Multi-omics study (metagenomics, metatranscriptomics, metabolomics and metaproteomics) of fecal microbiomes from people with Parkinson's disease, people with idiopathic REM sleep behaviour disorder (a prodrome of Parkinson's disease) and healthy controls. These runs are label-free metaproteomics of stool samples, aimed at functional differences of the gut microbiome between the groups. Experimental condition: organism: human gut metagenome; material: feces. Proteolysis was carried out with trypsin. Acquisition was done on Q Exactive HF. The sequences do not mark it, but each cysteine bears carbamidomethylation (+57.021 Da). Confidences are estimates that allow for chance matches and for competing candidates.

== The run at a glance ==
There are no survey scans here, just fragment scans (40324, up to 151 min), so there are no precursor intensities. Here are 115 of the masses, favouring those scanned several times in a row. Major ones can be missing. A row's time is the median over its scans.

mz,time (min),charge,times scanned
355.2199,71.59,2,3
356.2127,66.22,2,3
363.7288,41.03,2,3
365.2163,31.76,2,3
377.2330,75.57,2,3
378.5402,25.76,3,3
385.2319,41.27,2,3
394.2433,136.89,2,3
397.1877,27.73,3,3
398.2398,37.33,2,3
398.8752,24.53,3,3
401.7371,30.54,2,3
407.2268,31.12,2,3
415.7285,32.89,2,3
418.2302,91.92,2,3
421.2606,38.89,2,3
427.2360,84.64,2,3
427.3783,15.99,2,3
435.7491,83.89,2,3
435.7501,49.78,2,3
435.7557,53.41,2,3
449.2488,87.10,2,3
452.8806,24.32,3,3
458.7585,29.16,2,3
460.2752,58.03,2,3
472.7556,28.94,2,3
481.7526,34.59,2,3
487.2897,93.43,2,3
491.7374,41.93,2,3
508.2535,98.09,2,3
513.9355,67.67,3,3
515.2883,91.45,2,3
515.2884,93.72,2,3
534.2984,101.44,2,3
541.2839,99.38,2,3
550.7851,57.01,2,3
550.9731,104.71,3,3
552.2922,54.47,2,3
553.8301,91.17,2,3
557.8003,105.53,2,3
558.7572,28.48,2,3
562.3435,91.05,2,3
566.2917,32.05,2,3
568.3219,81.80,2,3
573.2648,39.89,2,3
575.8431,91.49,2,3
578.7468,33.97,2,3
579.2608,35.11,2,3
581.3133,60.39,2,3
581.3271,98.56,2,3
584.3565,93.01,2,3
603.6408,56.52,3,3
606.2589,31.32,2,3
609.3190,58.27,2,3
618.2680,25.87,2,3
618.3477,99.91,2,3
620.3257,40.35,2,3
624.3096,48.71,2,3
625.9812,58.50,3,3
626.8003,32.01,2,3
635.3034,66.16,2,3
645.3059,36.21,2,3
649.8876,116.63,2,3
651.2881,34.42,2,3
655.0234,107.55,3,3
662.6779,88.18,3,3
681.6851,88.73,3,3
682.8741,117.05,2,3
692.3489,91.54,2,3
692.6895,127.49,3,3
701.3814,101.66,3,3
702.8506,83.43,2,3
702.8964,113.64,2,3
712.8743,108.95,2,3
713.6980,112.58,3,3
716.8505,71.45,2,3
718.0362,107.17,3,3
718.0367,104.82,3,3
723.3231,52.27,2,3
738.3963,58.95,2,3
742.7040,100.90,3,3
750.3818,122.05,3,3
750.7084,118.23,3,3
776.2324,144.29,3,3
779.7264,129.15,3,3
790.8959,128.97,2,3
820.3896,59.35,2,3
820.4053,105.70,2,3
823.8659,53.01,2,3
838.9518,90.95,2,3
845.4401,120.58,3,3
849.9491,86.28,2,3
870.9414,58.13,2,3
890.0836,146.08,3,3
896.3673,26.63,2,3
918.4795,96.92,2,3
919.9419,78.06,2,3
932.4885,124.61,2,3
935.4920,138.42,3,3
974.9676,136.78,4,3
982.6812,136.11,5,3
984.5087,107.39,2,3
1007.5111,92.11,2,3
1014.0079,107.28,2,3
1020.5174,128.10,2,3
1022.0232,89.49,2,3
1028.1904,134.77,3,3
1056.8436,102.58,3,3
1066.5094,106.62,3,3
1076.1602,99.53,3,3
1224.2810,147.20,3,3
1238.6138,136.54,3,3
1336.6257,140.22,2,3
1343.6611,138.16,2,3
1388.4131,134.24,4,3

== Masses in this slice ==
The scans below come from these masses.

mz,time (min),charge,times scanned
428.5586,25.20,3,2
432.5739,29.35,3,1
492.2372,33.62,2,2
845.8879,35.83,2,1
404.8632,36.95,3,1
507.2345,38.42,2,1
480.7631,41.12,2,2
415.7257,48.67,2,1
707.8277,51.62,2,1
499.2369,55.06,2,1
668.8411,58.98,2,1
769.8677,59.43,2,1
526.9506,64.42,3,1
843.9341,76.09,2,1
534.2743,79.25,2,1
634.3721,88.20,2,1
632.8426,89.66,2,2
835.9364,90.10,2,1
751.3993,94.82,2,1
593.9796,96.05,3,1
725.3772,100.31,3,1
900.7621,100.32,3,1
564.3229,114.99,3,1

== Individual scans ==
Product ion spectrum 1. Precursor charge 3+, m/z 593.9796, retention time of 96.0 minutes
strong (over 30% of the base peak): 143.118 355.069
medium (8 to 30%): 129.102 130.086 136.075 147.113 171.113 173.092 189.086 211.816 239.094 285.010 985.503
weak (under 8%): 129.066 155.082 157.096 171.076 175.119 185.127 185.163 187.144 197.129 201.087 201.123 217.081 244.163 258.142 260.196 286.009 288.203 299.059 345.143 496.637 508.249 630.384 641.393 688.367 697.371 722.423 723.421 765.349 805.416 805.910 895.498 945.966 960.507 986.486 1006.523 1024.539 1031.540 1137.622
First choice: GISEQQIEHQLEQIK
Conf.: 0.99
Peak labels: y1-H2O+ = 129.102 | y1-NH3+ = 130.086 | a2+ = 143.118 | y1+ = 147.113 | b2+ = 171.113 | internal SE-CO = 189.086 | internal IS = 201.123 | internal SE = 217.081 | b3+ = 258.142 | y2+ = 260.196 | internal SEQ = 345.143 | internal QIEH = 508.249 | y5+ = 630.384 | y11-H2O++ = 688.367 | y11++ = 697.371 | y13++ = 805.416 | y13++ iso1 = 805.910 | y7+ = 895.498 | y8-H2O+ = 1006.523 | y8+ = 1024.539 | y9+ = 1137.622

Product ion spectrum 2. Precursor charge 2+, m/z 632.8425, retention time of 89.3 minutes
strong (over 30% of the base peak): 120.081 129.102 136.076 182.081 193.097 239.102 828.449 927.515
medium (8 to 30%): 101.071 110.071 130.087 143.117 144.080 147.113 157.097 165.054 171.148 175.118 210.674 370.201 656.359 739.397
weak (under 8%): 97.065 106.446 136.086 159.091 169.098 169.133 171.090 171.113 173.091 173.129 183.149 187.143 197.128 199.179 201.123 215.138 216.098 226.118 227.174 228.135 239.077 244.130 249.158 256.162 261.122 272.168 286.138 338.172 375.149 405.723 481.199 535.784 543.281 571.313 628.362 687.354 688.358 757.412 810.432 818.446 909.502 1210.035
First choice: KDELGLTAVVGY
Conf.: 0.99
Peak labels: internal VG-CO = 129.102 | immonium Y = 136.076 | internal LG-CO = 143.117 | internal VG = 157.097 | internal LG = 171.113 | internal TA = 173.091 | y1+ = 182.081 | internal LT-CO = 187.143 | internal LT-H2O = 197.128 | internal LT = 215.138 | b2-H2O+ = 226.118 | y2+ = 239.102 | b2+ = 244.130 | internal VVG = 256.162 | y3+ = 338.172 | b7-H2O++ = 370.201 | b8-H2O++ = 405.723 | b5+ = 543.281 | a6+ = 628.362 | b6+ = 656.359 | b7-H2O+ = 739.397 | b7+ = 757.412 | b8-H2O+ = 810.432 | b8+ = 828.449 | b9-H2O+ = 909.502 | b9+ = 927.515

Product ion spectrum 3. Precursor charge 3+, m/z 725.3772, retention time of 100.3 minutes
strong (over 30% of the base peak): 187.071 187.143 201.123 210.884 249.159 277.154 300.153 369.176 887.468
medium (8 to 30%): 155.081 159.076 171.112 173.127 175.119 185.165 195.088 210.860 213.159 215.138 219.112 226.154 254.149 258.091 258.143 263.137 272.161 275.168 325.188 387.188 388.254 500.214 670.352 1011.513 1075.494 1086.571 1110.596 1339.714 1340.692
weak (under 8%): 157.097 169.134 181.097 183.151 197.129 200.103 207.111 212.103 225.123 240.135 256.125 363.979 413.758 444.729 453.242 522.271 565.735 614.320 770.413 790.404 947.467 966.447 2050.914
First choice: DALSLAYTPGVAQPCLEIQK
Conf.: 0.90
Peak labels: a2+ = 159.076 | b2+ = 187.071 | internal PGV = 254.149 | internal TPG = 256.125 | y2-NH3+ = 258.143 | a3+ = 272.161 | y2+ = 275.168 | b3+ = 300.153 | internal PGVA = 325.188 | b4-H2O+ = 369.176 | b4+ = 387.188 | y3+ = 388.254 | internal PGVAQ = 453.242 | internal PCLE = 500.214 | y12++ = 670.352 | y6+ = 790.404 | y7+ = 887.468 | y9+ = 1086.571 | y12+ = 1339.714

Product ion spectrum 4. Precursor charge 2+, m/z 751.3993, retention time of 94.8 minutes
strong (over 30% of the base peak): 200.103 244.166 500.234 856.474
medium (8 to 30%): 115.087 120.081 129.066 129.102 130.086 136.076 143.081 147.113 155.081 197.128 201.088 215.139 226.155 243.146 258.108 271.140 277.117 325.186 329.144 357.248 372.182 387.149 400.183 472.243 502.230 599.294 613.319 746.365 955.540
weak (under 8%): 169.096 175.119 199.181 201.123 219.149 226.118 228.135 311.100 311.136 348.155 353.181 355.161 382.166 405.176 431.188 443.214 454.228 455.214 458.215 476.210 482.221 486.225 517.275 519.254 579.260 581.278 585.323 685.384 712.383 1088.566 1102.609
First choice: AAGAEFVGAEELIPK
Conf.: 0.99
Peak labels: a2+ = 115.087 | immonium F = 120.081 | internal AG = 129.066 | y1-H2O+ = 129.102 | y1-NH3+ = 130.086 | b2+ = 143.081 | y1+ = 147.113 | b3+ = 200.103 | internal AE = 201.088 | y2-H2O+ = 226.155 | internal VGA = 228.135 | a4+ = 243.146 | y2+ = 244.166 | internal GAE = 258.108 | b4+ = 271.140 | internal EF = 277.117 | internal AGAE = 329.144 | internal AEF = 348.155 | y3+ = 357.248 | a5+ = 372.182 | b5-H2O+ = 382.166 | internal GAEE = 387.149 | b5+ = 400.183 | internal GAEF = 405.176 | internal AEEL = 443.214 | y8+ = 856.474 | y9+ = 955.540 | y10+ = 1102.609

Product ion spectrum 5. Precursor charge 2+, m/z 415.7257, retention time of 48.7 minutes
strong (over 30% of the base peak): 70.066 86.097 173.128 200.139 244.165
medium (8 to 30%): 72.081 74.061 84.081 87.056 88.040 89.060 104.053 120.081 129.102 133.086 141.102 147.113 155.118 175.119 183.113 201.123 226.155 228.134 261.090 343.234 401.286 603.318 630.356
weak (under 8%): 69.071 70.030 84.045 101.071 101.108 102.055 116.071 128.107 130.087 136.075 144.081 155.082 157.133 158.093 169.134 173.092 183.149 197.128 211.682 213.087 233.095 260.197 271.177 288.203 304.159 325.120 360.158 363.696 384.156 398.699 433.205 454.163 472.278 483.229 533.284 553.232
First choice: NIMEVPK
Conf.: 0.99
Peak labels: immonium P = 70.066 | immonium V = 72.081 | immonium E-H2O = 84.045 | immonium K-NH3 = 84.081 | immonium L/I = 86.097 | a1+ = 87.056 | immonium K = 101.108 | immonium E = 102.055 | immonium M = 104.053 | y1-H2O+ = 129.102 | y1-NH3+ = 130.087 | y1+ = 147.113 | internal VP-CO = 169.134 | internal VP = 197.128 | a2+ = 200.139 | y2-H2O+ = 226.155 | b2+ = 228.134 | internal ME-CO = 233.095 | y2+ = 244.165 | internal ME = 261.090 | y3+ = 343.234 | internal MEV = 360.158 | y4+ = 472.278 | y5+ = 603.318

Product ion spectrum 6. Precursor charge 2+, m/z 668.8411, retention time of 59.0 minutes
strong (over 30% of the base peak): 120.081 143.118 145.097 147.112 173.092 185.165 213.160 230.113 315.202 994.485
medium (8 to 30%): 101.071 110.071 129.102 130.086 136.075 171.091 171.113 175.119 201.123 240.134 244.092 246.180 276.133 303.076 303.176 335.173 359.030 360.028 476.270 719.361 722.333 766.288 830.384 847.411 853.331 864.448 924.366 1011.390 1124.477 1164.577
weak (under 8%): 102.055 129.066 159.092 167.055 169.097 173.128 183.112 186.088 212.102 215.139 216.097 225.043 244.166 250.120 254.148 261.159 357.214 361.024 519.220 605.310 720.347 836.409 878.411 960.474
First choice: TAGIFQNETEVK
Conf.: 0.99
Peak labels: immonium Q = 101.071 | immonium E = 102.055 | immonium F = 120.081 | internal AG = 129.066 | y1-H2O+ = 129.102 | y1-NH3+ = 130.086 | internal GI-CO = 143.118 | a2+ = 145.097 | y1+ = 147.112 | internal GI = 171.113 | b2+ = 173.092 | b3-H2O+ = 212.102 | internal NE-CO = 216.097 | b3+ = 230.113 | internal NE = 244.092 | y2+ = 246.180 | internal IF = 261.159 | internal FQ = 276.133 | y3-H2O+ = 357.214 | y4+ = 476.270 | internal FQNE = 519.220 | y5+ = 605.310 | y6+ = 719.361 | y7-NH3+ = 830.384 | y7+ = 847.411 | y8+ = 994.485 | y10+ = 1164.577

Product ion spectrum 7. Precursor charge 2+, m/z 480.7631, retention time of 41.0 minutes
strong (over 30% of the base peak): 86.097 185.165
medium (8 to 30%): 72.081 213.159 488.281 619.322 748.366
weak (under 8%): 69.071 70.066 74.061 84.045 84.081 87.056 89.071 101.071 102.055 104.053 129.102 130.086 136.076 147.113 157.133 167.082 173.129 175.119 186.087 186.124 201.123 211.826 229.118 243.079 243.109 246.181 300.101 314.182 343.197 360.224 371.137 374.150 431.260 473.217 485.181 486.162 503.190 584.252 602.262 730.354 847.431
First choice: IVEMGANVK
Conf.: 0.99
Peak labels: immonium V = 72.081 | immonium E-H2O = 84.045 | immonium K-NH3 = 84.081 | immonium L/I = 86.097 | immonium N = 87.056 | immonium E = 102.055 | immonium M = 104.053 | y1-H2O+ = 129.102 | y1-NH3+ = 130.086 | y1+ = 147.113 | a2+ = 185.165 | internal AN = 186.087 | internal VE-CO = 201.123 | b2+ = 213.159 | internal VE = 229.118 | internal GAN = 243.109 | y2+ = 246.181 | y3-NH3+ = 343.197 | y3+ = 360.224 | internal MGAN = 374.150 | y4+ = 431.260 | y5+ = 488.281 | y6+ = 619.322 | y7-H2O+ = 730.354 | y7+ = 748.366 | y8+ = 847.431

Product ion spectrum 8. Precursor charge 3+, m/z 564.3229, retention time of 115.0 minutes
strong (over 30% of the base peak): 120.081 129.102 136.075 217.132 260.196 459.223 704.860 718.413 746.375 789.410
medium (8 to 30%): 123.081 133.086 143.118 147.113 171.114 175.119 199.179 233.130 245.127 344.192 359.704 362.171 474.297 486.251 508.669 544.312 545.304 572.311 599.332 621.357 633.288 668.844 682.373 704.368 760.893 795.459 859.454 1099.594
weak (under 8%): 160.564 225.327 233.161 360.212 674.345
First choice: M[Oxidation]IKDELILPFVDLK isolated at M+1
Conf.: 0.99
Peak labels: immonium F = 120.081 | y1-H2O+ = 129.102 | y1+ = 147.113 | a2+ = 233.130 | y2+ = 260.196 | internal PFV = 344.192 | y6++ = 359.704 | y6++ iso1 = 360.212 | internal FVD = 362.171 | internal PFVD = 459.223 | y4+ = 474.297 | internal IKDE = 486.251 | internal PFVDL = 572.311 | y5+ = 621.357 | b5+ = 633.288 | b6-CH4SO+ = 682.373 | y6+ = 718.413 | b6+ = 746.375 | b7-CH4SO+ = 795.459 | b7+ = 859.454

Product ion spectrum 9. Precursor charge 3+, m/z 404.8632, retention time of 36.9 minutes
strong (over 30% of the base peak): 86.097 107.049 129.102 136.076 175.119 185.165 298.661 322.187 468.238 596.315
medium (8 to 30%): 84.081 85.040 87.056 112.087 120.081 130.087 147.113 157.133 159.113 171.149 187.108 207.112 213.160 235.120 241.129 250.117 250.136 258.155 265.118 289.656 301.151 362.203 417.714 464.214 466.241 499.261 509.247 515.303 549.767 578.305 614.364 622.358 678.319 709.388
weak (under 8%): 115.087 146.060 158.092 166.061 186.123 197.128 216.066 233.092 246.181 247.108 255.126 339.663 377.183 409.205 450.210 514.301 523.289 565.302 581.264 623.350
First choice: NYTRPDGSFR
Conf.: 0.99
Peak labels: a1+ = 87.056 | immonium R-NH3 = 112.087 | immonium F = 120.081 | immonium Y = 136.076 | y1-NH3+ = 158.092 | y1+ = 175.119 | a2+ = 250.117 | y2+ = 322.187 | y6++ = 339.663 | y7++ = 417.714 | y4+ = 466.241 | y8++ = 468.238 | y9++ = 549.767 | y5+ = 581.264 | y6+ = 678.319

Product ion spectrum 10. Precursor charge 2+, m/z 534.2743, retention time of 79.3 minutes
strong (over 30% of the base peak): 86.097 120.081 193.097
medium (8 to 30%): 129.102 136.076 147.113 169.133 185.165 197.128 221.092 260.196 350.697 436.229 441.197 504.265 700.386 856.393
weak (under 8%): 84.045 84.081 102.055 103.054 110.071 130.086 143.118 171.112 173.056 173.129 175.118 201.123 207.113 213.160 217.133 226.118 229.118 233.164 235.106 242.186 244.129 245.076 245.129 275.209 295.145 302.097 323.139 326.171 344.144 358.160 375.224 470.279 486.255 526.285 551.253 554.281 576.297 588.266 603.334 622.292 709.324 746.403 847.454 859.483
First choice: GYFPVEDLK
Conf.: 0.99
Peak labels: immonium E-H2O = 84.045 | immonium K-NH3 = 84.081 | immonium L/I = 86.097 | immonium E = 102.055 | immonium F = 120.081 | y1-H2O+ = 129.102 | y1-NH3+ = 130.086 | immonium Y = 136.076 | y1+ = 147.113 | internal PV-CO = 169.133 | a2+ = 193.097 | internal PV = 197.128 | internal VE-CO = 201.123 | internal FP-CO = 217.133 | b2+ = 221.092 | internal VE = 229.118 | y2-H2O+ = 242.186 | internal ED = 245.076 | internal FP = 245.129 | y2+ = 260.196 | internal PVE = 326.171 | internal VED = 344.144 | y6++ = 350.697 | internal EDL = 358.160 | y3+ = 375.224 | internal PVED = 441.197 | y4-H2O+ = 486.255 | y4+ = 504.265 | internal PVEDL = 554.281 | y5+ = 603.334 | y6+ = 700.386 | y7+ = 847.454

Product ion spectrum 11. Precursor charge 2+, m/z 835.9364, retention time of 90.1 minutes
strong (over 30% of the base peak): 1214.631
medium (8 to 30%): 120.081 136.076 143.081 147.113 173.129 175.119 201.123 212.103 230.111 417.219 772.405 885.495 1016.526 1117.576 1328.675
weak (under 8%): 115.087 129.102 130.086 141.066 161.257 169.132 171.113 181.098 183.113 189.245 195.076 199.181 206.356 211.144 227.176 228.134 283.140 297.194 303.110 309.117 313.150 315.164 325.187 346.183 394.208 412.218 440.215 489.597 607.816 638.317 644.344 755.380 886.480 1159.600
First choice: AASLNPTMIQNIANGR
Conf.: 0.99
Peak labels: a2+ = 115.087 | b2+ = 143.081 | internal SL-CO = 173.129 | y1+ = 175.119 | internal SL-H2O = 183.113 | internal SL = 201.123 | b3-H2O+ = 212.103 | internal LN = 228.134 | b3+ = 230.111 | internal NPT = 313.150 | internal SLN = 315.164 | b4-H2O+ = 325.187 | y3+ = 346.183 | internal SLNP = 412.218 | y4+ = 417.219 | b5-NH3+ = 440.215 | y11++ = 607.816 | b7-NH3+ = 638.317 | y6+ = 644.344 | y7-NH3+ = 755.380 | y7+ = 772.405 | y8+ = 885.495 | y9+ = 1016.526 | y10+ = 1117.576 | y11+ = 1214.631 | y12+ = 1328.675

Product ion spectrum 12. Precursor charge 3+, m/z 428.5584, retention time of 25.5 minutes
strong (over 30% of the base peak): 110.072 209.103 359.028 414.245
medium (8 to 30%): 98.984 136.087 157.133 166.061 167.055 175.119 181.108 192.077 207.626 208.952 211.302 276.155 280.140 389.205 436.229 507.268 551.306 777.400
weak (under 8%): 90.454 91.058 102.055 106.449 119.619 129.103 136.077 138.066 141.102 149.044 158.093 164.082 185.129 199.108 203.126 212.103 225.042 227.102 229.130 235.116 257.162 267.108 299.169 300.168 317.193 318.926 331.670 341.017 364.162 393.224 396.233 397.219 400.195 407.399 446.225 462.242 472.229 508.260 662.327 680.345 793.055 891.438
First choice: AHALNPEHPAAR
Conf.: 0.99
Peak labels: immonium E = 102.055 | immonium H = 110.072 | internal AL-CO = 157.133 | y1-NH3+ = 158.093 | y1+ = 175.119 | a2+ = 181.108 | internal AL = 185.129 | internal PE-CO = 199.108 | y4++ = 207.626 | b2+ = 209.103 | internal NP = 212.103 | internal PE = 227.102 | y2-NH3+ = 229.130 | internal HP = 235.116 | internal EH = 267.108 | y5++ = 276.155 | b3+ = 280.140 | internal ALN = 299.169 | y3-NH3+ = 300.168 | y3+ = 317.193 | y6-H2O++ = 331.670 | internal PEH = 364.162 | y7++ = 389.205 | b4+ = 393.224 | y4-H2O+ = 396.233 | y4-NH3+ = 397.219 | y4+ = 414.245 | internal HALN = 436.229 | y8++ = 446.225 | b5+ = 507.268 | y5+ = 551.306 | y6+ = 680.345 | y7+ = 777.400 | y8+ = 891.438

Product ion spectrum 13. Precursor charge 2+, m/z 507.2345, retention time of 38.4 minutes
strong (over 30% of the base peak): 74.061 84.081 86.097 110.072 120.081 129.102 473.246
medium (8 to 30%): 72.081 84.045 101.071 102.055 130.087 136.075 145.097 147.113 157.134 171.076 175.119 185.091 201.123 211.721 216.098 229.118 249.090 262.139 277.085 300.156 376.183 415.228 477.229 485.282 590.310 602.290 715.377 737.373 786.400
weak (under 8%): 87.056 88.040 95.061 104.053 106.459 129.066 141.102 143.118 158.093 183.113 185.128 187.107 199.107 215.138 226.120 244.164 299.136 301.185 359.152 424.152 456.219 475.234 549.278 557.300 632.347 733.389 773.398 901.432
First choice: M[Oxidation]EFLTNDK
Conf.: 0.99
Peak labels: immonium T = 74.061 | immonium E-H2O = 84.045 | immonium K-NH3 = 84.081 | immonium L/I = 86.097 | immonium N = 87.056 | immonium D = 88.040 | immonium E = 102.055 | immonium M = 104.053 | immonium F = 120.081 | y1-H2O+ = 129.102 | y1-NH3+ = 130.087 | y1+ = 147.113 | a2+ = 249.090 | y2+ = 262.139 | b2+ = 277.085 | y3-NH3+ = 359.152 | y3+ = 376.183 | b3+ = 424.152 | b4-CH4SO+ = 473.246 | parent-CH4SO++ = 475.234 | y4+ = 477.229 | y5+ = 590.310

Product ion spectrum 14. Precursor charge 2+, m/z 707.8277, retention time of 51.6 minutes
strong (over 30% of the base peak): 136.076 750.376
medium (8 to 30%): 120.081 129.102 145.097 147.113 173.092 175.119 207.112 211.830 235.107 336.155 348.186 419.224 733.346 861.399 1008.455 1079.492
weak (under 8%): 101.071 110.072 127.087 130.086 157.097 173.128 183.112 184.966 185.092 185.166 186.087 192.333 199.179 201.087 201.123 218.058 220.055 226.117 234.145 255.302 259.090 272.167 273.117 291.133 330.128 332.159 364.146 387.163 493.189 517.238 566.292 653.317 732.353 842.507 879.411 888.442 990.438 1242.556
First choice: TAYAEEPSFANSK
Conf.: 0.99
Peak labels: immonium F = 120.081 | y1-H2O+ = 129.102 | y1-NH3+ = 130.086 | immonium Y = 136.076 | a2+ = 145.097 | y1+ = 147.113 | internal PS-CO = 157.097 | b2+ = 173.092 | internal PS = 185.092 | internal AN = 186.087 | internal AE = 201.087 | internal AY-CO = 207.112 | y2+ = 234.145 | internal AY = 235.107 | internal EE = 259.090 | internal ANS = 273.117 | internal AEE = 330.128 | internal PSF = 332.159 | b3+ = 336.155 | y3+ = 348.186 | internal YAE = 364.146 | y4+ = 419.224 | internal YAEE = 493.189 | internal PSFAN = 517.238 | y5+ = 566.292 | y6+ = 653.317 | y7-H2O+ = 732.353 | y7-NH3+ = 733.346 | y7+ = 750.376 | y8-H2O+ = 861.399 | y8+ = 879.411 | y9-H2O+ = 990.438 | y9+ = 1008.455 | y10+ = 1079.492 | y11+ = 1242.556

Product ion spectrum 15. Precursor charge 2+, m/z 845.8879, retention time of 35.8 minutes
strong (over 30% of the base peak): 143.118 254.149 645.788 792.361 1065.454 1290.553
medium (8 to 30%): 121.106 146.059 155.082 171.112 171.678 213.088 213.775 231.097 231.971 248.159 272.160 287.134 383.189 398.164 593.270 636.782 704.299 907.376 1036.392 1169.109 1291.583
First choice: GLTEPGAGTDAQGCQTK
Conf.: 0.99
Peak labels: a2+ = 143.118 | internal PG = 155.082 | b2+ = 171.112 | internal TE-H2O = 213.088 | internal TE = 231.097 | y2+ = 248.159 | b3-H2O+ = 254.149 | b3+ = 272.160 | internal GAGT = 287.134 | b4-H2O+ = 383.189 | y5+ = 593.270 | y13-H2O++ = 636.782 | y13++ = 645.788 | y6-NH3+ = 704.299 | y7+ = 792.361 | y8+ = 907.376 | y10+ = 1065.454 | y13+ = 1290.553

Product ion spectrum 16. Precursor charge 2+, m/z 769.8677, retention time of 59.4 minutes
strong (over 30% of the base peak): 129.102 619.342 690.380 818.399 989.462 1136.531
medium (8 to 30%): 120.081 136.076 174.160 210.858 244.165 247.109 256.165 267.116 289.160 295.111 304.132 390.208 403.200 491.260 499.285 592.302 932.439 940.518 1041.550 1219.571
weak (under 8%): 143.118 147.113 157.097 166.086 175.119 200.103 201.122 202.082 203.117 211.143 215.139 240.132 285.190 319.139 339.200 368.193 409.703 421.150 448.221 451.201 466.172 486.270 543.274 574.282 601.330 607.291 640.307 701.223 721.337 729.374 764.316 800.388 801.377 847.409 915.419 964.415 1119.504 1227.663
First choice: VGVM[Oxidation]FGNPETTTGGR
Conf.: 0.99
Peak labels: immonium F = 120.081 | a2+ = 129.102 | b2+ = 157.097 | y1+ = 175.119 | internal VM[Oxidation] = 247.109 | b3+ = 256.165 | internal M[Oxidation]F-CO = 267.116 | y3+ = 289.160 | internal M[Oxidation]F = 295.111 | internal GVM[Oxidation] = 304.132 | internal FGN = 319.139 | b4-CH4SO+ = 339.200 | y4+ = 390.208 | b4+ = 403.200 | y8++ = 409.703 | internal GVM[Oxidation]F = 451.201 | internal M[Oxidation]FGN = 466.172 | b5-CH4SO+ = 486.270 | y5+ = 491.260 | y6+ = 592.302 | b6+ = 607.291 | b7+ = 721.337 | y9-NH3+ = 915.419 | y9+ = 932.439 | y10+ = 989.462 | y11-NH3+ = 1119.504 | y11+ = 1136.531 | y12-CH4SO+ = 1219.571

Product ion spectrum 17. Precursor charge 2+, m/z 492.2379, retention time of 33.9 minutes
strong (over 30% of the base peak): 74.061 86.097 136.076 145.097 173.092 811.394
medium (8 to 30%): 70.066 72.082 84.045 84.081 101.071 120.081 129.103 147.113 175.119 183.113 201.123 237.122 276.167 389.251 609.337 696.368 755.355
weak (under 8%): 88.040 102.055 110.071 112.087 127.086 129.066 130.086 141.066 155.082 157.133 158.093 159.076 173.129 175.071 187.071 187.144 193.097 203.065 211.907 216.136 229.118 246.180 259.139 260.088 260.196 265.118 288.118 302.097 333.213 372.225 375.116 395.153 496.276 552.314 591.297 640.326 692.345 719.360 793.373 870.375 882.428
First choice: LDDGSYSVK
Conf.: 0.95
Peak labels: immonium V = 72.082 | immonium K-NH3 = 84.081 | immonium L/I = 86.097 | immonium D = 88.040 | y1-H2O+ = 129.103 | y1-NH3+ = 130.086 | immonium Y = 136.076 | y1+ = 147.113 | a2+ = 201.123 | b2+ = 229.118 | y2+ = 246.180 | internal DGS = 260.088 | y3+ = 333.213 | internal DDGS = 375.116 | internal GSYS = 395.153 | y4+ = 496.276 | y6+ = 640.326 | y7+ = 755.355 | y8+ = 870.375

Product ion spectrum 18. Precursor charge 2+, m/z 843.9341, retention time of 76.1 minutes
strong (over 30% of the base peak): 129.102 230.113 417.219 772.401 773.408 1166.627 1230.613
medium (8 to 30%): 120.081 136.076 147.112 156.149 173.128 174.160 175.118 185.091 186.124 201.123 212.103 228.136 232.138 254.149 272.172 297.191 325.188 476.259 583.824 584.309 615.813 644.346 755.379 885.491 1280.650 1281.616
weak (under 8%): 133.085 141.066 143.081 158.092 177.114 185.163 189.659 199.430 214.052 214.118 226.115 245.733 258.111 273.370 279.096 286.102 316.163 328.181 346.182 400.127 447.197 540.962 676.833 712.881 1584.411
Against scan 11, the neutral mass is about 16.00 Da heavier. Shared peaks include scan 11's b2+, b3+, y1+, y3+, y4+, y6+, y7+ and y8+. Shifted by that mass, divided by the ion's charge: scan 11's y11+ to 1230.613, y11++ to 615.813.
First choice: AASLNPTM[Oxidation]IQNIANGR
Conf.: 0.99
Peak labels: b2+ = 143.081 | y1-NH3+ = 158.092 | y1+ = 175.118 | b3-H2O+ = 212.103 | b3+ = 230.113 | y2+ = 232.138 | b4-H2O+ = 325.188 | y3+ = 346.182 | y4+ = 417.219 | y11-CH4SO++ = 583.824 | y11++ = 615.813 | y6+ = 644.346 | y7-NH3+ = 755.379 | y7+ = 772.401 | y8+ = 885.491 | y11-CH4SO+ = 1166.627 | y11+ = 1230.613 | y12-CH4SO+ = 1280.650

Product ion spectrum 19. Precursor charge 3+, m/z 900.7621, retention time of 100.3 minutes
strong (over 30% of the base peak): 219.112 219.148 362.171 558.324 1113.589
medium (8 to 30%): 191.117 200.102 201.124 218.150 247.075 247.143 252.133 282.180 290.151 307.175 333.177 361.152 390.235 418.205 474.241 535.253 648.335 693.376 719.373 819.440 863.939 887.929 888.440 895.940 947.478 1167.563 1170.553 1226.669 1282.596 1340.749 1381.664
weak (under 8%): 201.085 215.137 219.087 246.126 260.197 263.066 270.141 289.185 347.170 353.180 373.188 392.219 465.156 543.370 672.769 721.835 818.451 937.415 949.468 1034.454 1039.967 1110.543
First choice: FVDMLTSDPEDVRNDM[Oxidation]FLPATAAK isolated at M+1
Conf.: 0.55
Lower-ranked matches: FVDM[Oxidation]LTSDPEDVRNDMFLPATAAK isolated at M+1 (confidence 0.30)
Same sequence; the site is what is uncertain.
Peak labels (best match): y2-NH3+ = 201.124 | y2+ = 218.150 | a2+ = 219.148 | b2+ = 247.143 | internal PAT-H2O = 252.133 | internal PAT = 270.141 | internal LPA = 282.180 | y3+ = 289.185 | b3+ = 362.171 | y4+ = 390.235 | y6+ = 558.324 | y16-CH4SO++ = 863.939 | y16++ = 895.940

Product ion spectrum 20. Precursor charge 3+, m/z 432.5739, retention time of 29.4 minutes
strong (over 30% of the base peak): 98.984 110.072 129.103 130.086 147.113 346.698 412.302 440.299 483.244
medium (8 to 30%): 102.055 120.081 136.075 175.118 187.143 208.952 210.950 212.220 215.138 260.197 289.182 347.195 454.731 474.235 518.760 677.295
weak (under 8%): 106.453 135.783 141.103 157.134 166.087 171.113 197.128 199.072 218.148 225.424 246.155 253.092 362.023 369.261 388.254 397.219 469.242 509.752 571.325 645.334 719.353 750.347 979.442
First choice: RVLAHDTDGALK
Conf.: 0.99
Peak labels: immonium H = 110.072 | b2-NH3++ = 120.081 | y1-H2O+ = 129.103 | y1-NH3+ = 130.086 | y1+ = 147.113 | internal HD = 253.092 | y2+ = 260.197 | b5++ = 289.182 | b6++ = 346.698 | b6++ iso1 = 347.195 | b3+ = 369.261 | y4+ = 388.254 | b7++ = 397.219 | a4+ = 412.302 | b4+ = 440.299 | b8++ = 454.731 | b9-H2O++ = 474.235 | b9++ = 483.244 | b10-H2O++ = 509.752 | b10++ = 518.760 | y7+ = 719.353

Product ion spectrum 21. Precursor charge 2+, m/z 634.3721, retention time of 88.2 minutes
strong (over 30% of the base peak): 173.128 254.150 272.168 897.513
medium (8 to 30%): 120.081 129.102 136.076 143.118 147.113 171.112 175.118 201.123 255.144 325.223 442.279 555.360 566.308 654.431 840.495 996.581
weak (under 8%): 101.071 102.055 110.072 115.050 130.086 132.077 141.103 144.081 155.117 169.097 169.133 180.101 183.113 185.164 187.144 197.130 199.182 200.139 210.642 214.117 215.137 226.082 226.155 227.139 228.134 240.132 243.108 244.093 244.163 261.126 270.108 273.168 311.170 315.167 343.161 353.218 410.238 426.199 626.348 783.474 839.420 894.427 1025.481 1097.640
First choice: GLTVGGEVIGIPR
Conf.: 0.99
Peak labels: immonium E = 102.055 | internal GG = 115.050 | a2+ = 143.118 | b2+ = 171.112 | internal TV-CO = 173.128 | y1+ = 175.118 | internal TV-H2O = 183.113 | internal LT-CO = 187.144 | internal LT-H2O = 197.130 | internal TV = 201.123 | internal VGG = 214.117 | internal LT = 215.137 | internal GGE-H2O = 226.082 | internal GGE = 244.093 | a3+ = 244.163 | b3-H2O+ = 254.150 | y2-NH3+ = 255.144 | b3+ = 272.168 | b3+ iso1 = 273.168 | internal TVGG = 315.167 | internal VGGE = 343.161 | b4-H2O+ = 353.218 | b5-H2O+ = 410.238 | y4+ = 442.279 | y5+ = 555.360 | y6+ = 654.431 | y7+ = 783.474 | y8+ = 840.495 | y9+ = 897.513 | b11+ = 996.581 | y11+ = 1097.640

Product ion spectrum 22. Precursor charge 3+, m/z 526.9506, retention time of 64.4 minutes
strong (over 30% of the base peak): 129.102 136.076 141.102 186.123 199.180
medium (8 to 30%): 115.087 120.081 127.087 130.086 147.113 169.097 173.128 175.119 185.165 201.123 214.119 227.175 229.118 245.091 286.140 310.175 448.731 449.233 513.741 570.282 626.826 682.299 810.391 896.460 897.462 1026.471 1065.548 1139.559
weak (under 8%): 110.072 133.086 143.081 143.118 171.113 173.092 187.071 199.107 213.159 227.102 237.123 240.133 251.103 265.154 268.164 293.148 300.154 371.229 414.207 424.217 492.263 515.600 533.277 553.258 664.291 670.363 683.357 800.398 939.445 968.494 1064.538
First choice: NVLILSEKEENYK
Conf.: 0.99
Peak labels: y1-H2O+ = 129.102 | y1-NH3+ = 130.086 | immonium Y = 136.076 | y1+ = 147.113 | a2+ = 186.123 | b2+ = 214.119 | y2-NH3+ = 293.148 | y2+ = 310.175 | y3+ = 424.217 | y8++ = 513.741 | y4+ = 553.258 | y9++ = 570.282 | y10++ = 626.826 | y5-H2O+ = 664.291 | y5+ = 682.299 | y11++ = 683.357 | y6+ = 810.391 | y7+ = 939.445 | y8+ = 1026.471 | y9+ = 1139.559

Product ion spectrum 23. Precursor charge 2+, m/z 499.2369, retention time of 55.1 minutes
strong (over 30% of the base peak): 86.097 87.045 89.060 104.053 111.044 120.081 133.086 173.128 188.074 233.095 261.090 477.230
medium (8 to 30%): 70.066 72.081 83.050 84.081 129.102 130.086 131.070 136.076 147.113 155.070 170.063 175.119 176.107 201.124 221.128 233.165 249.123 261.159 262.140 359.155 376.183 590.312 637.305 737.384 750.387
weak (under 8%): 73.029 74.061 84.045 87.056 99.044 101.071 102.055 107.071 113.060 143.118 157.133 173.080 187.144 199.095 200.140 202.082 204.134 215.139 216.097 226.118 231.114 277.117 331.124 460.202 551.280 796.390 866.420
Relative to scan 13, the neutral mass is about 16.00 Da lighter. Recurring here: scan 13's y1+, y2+, y3+, y4+ and y5+. Shifted by that mass: scan 13's b2+ to 261.090.
First choice: MEFLTNDK
Conf.: 0.99
Peak labels: immonium T = 74.061 | immonium E-H2O = 84.045 | immonium K-NH3 = 84.081 | immonium L/I = 86.097 | immonium N = 87.056 | immonium E = 102.055 | immonium M = 104.053 | immonium F = 120.081 | y1-H2O+ = 129.102 | y1-NH3+ = 130.086 | y1+ = 147.113 | a2+ = 233.095 | b2+ = 261.090 | y2+ = 262.140 | internal TND = 331.124 | y3-NH3+ = 359.155 | y3+ = 376.183 | y4-NH3+ = 460.202 | y4+ = 477.230 | y5+ = 590.312 | y6+ = 737.384 | y7+ = 866.420

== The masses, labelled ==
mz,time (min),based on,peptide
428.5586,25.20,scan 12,AHALNPEHPAAR
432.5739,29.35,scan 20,RVLAHDTDGALK
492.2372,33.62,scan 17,LDDGSYSVK
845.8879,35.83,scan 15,GLTEPGAGTDAQGCQTK
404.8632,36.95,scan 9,NYTRPDGSFR
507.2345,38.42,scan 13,M[Oxidation]EFLTNDK
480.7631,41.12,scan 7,IVEMGANVK
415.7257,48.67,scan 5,NIMEVPK
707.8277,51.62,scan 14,TAYAEEPSFANSK
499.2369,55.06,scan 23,MEFLTNDK
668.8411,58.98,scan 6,TAGIFQNETEVK
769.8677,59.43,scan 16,VGVM[Oxidation]FGNPETTTGGR
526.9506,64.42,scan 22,NVLILSEKEENYK
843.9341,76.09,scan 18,AASLNPTM[Oxidation]IQNIANGR
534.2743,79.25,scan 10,GYFPVEDLK
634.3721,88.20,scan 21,GLTVGGEVIGIPR
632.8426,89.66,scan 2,KDELGLTAVVGY
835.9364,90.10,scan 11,AASLNPTMIQNIANGR
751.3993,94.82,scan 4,AAGAEFVGAEELIPK
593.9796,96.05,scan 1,GISEQQIEHQLEQIK
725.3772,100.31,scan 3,DALSLAYTPGVAQPCLEIQK
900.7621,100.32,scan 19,FVDMLTSDPEDVRNDM[Oxidation]FLPATAAK isolated at M+1 (site uncertain)
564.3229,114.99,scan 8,M[Oxidation]IKDELILPFVDLK isolated at M+1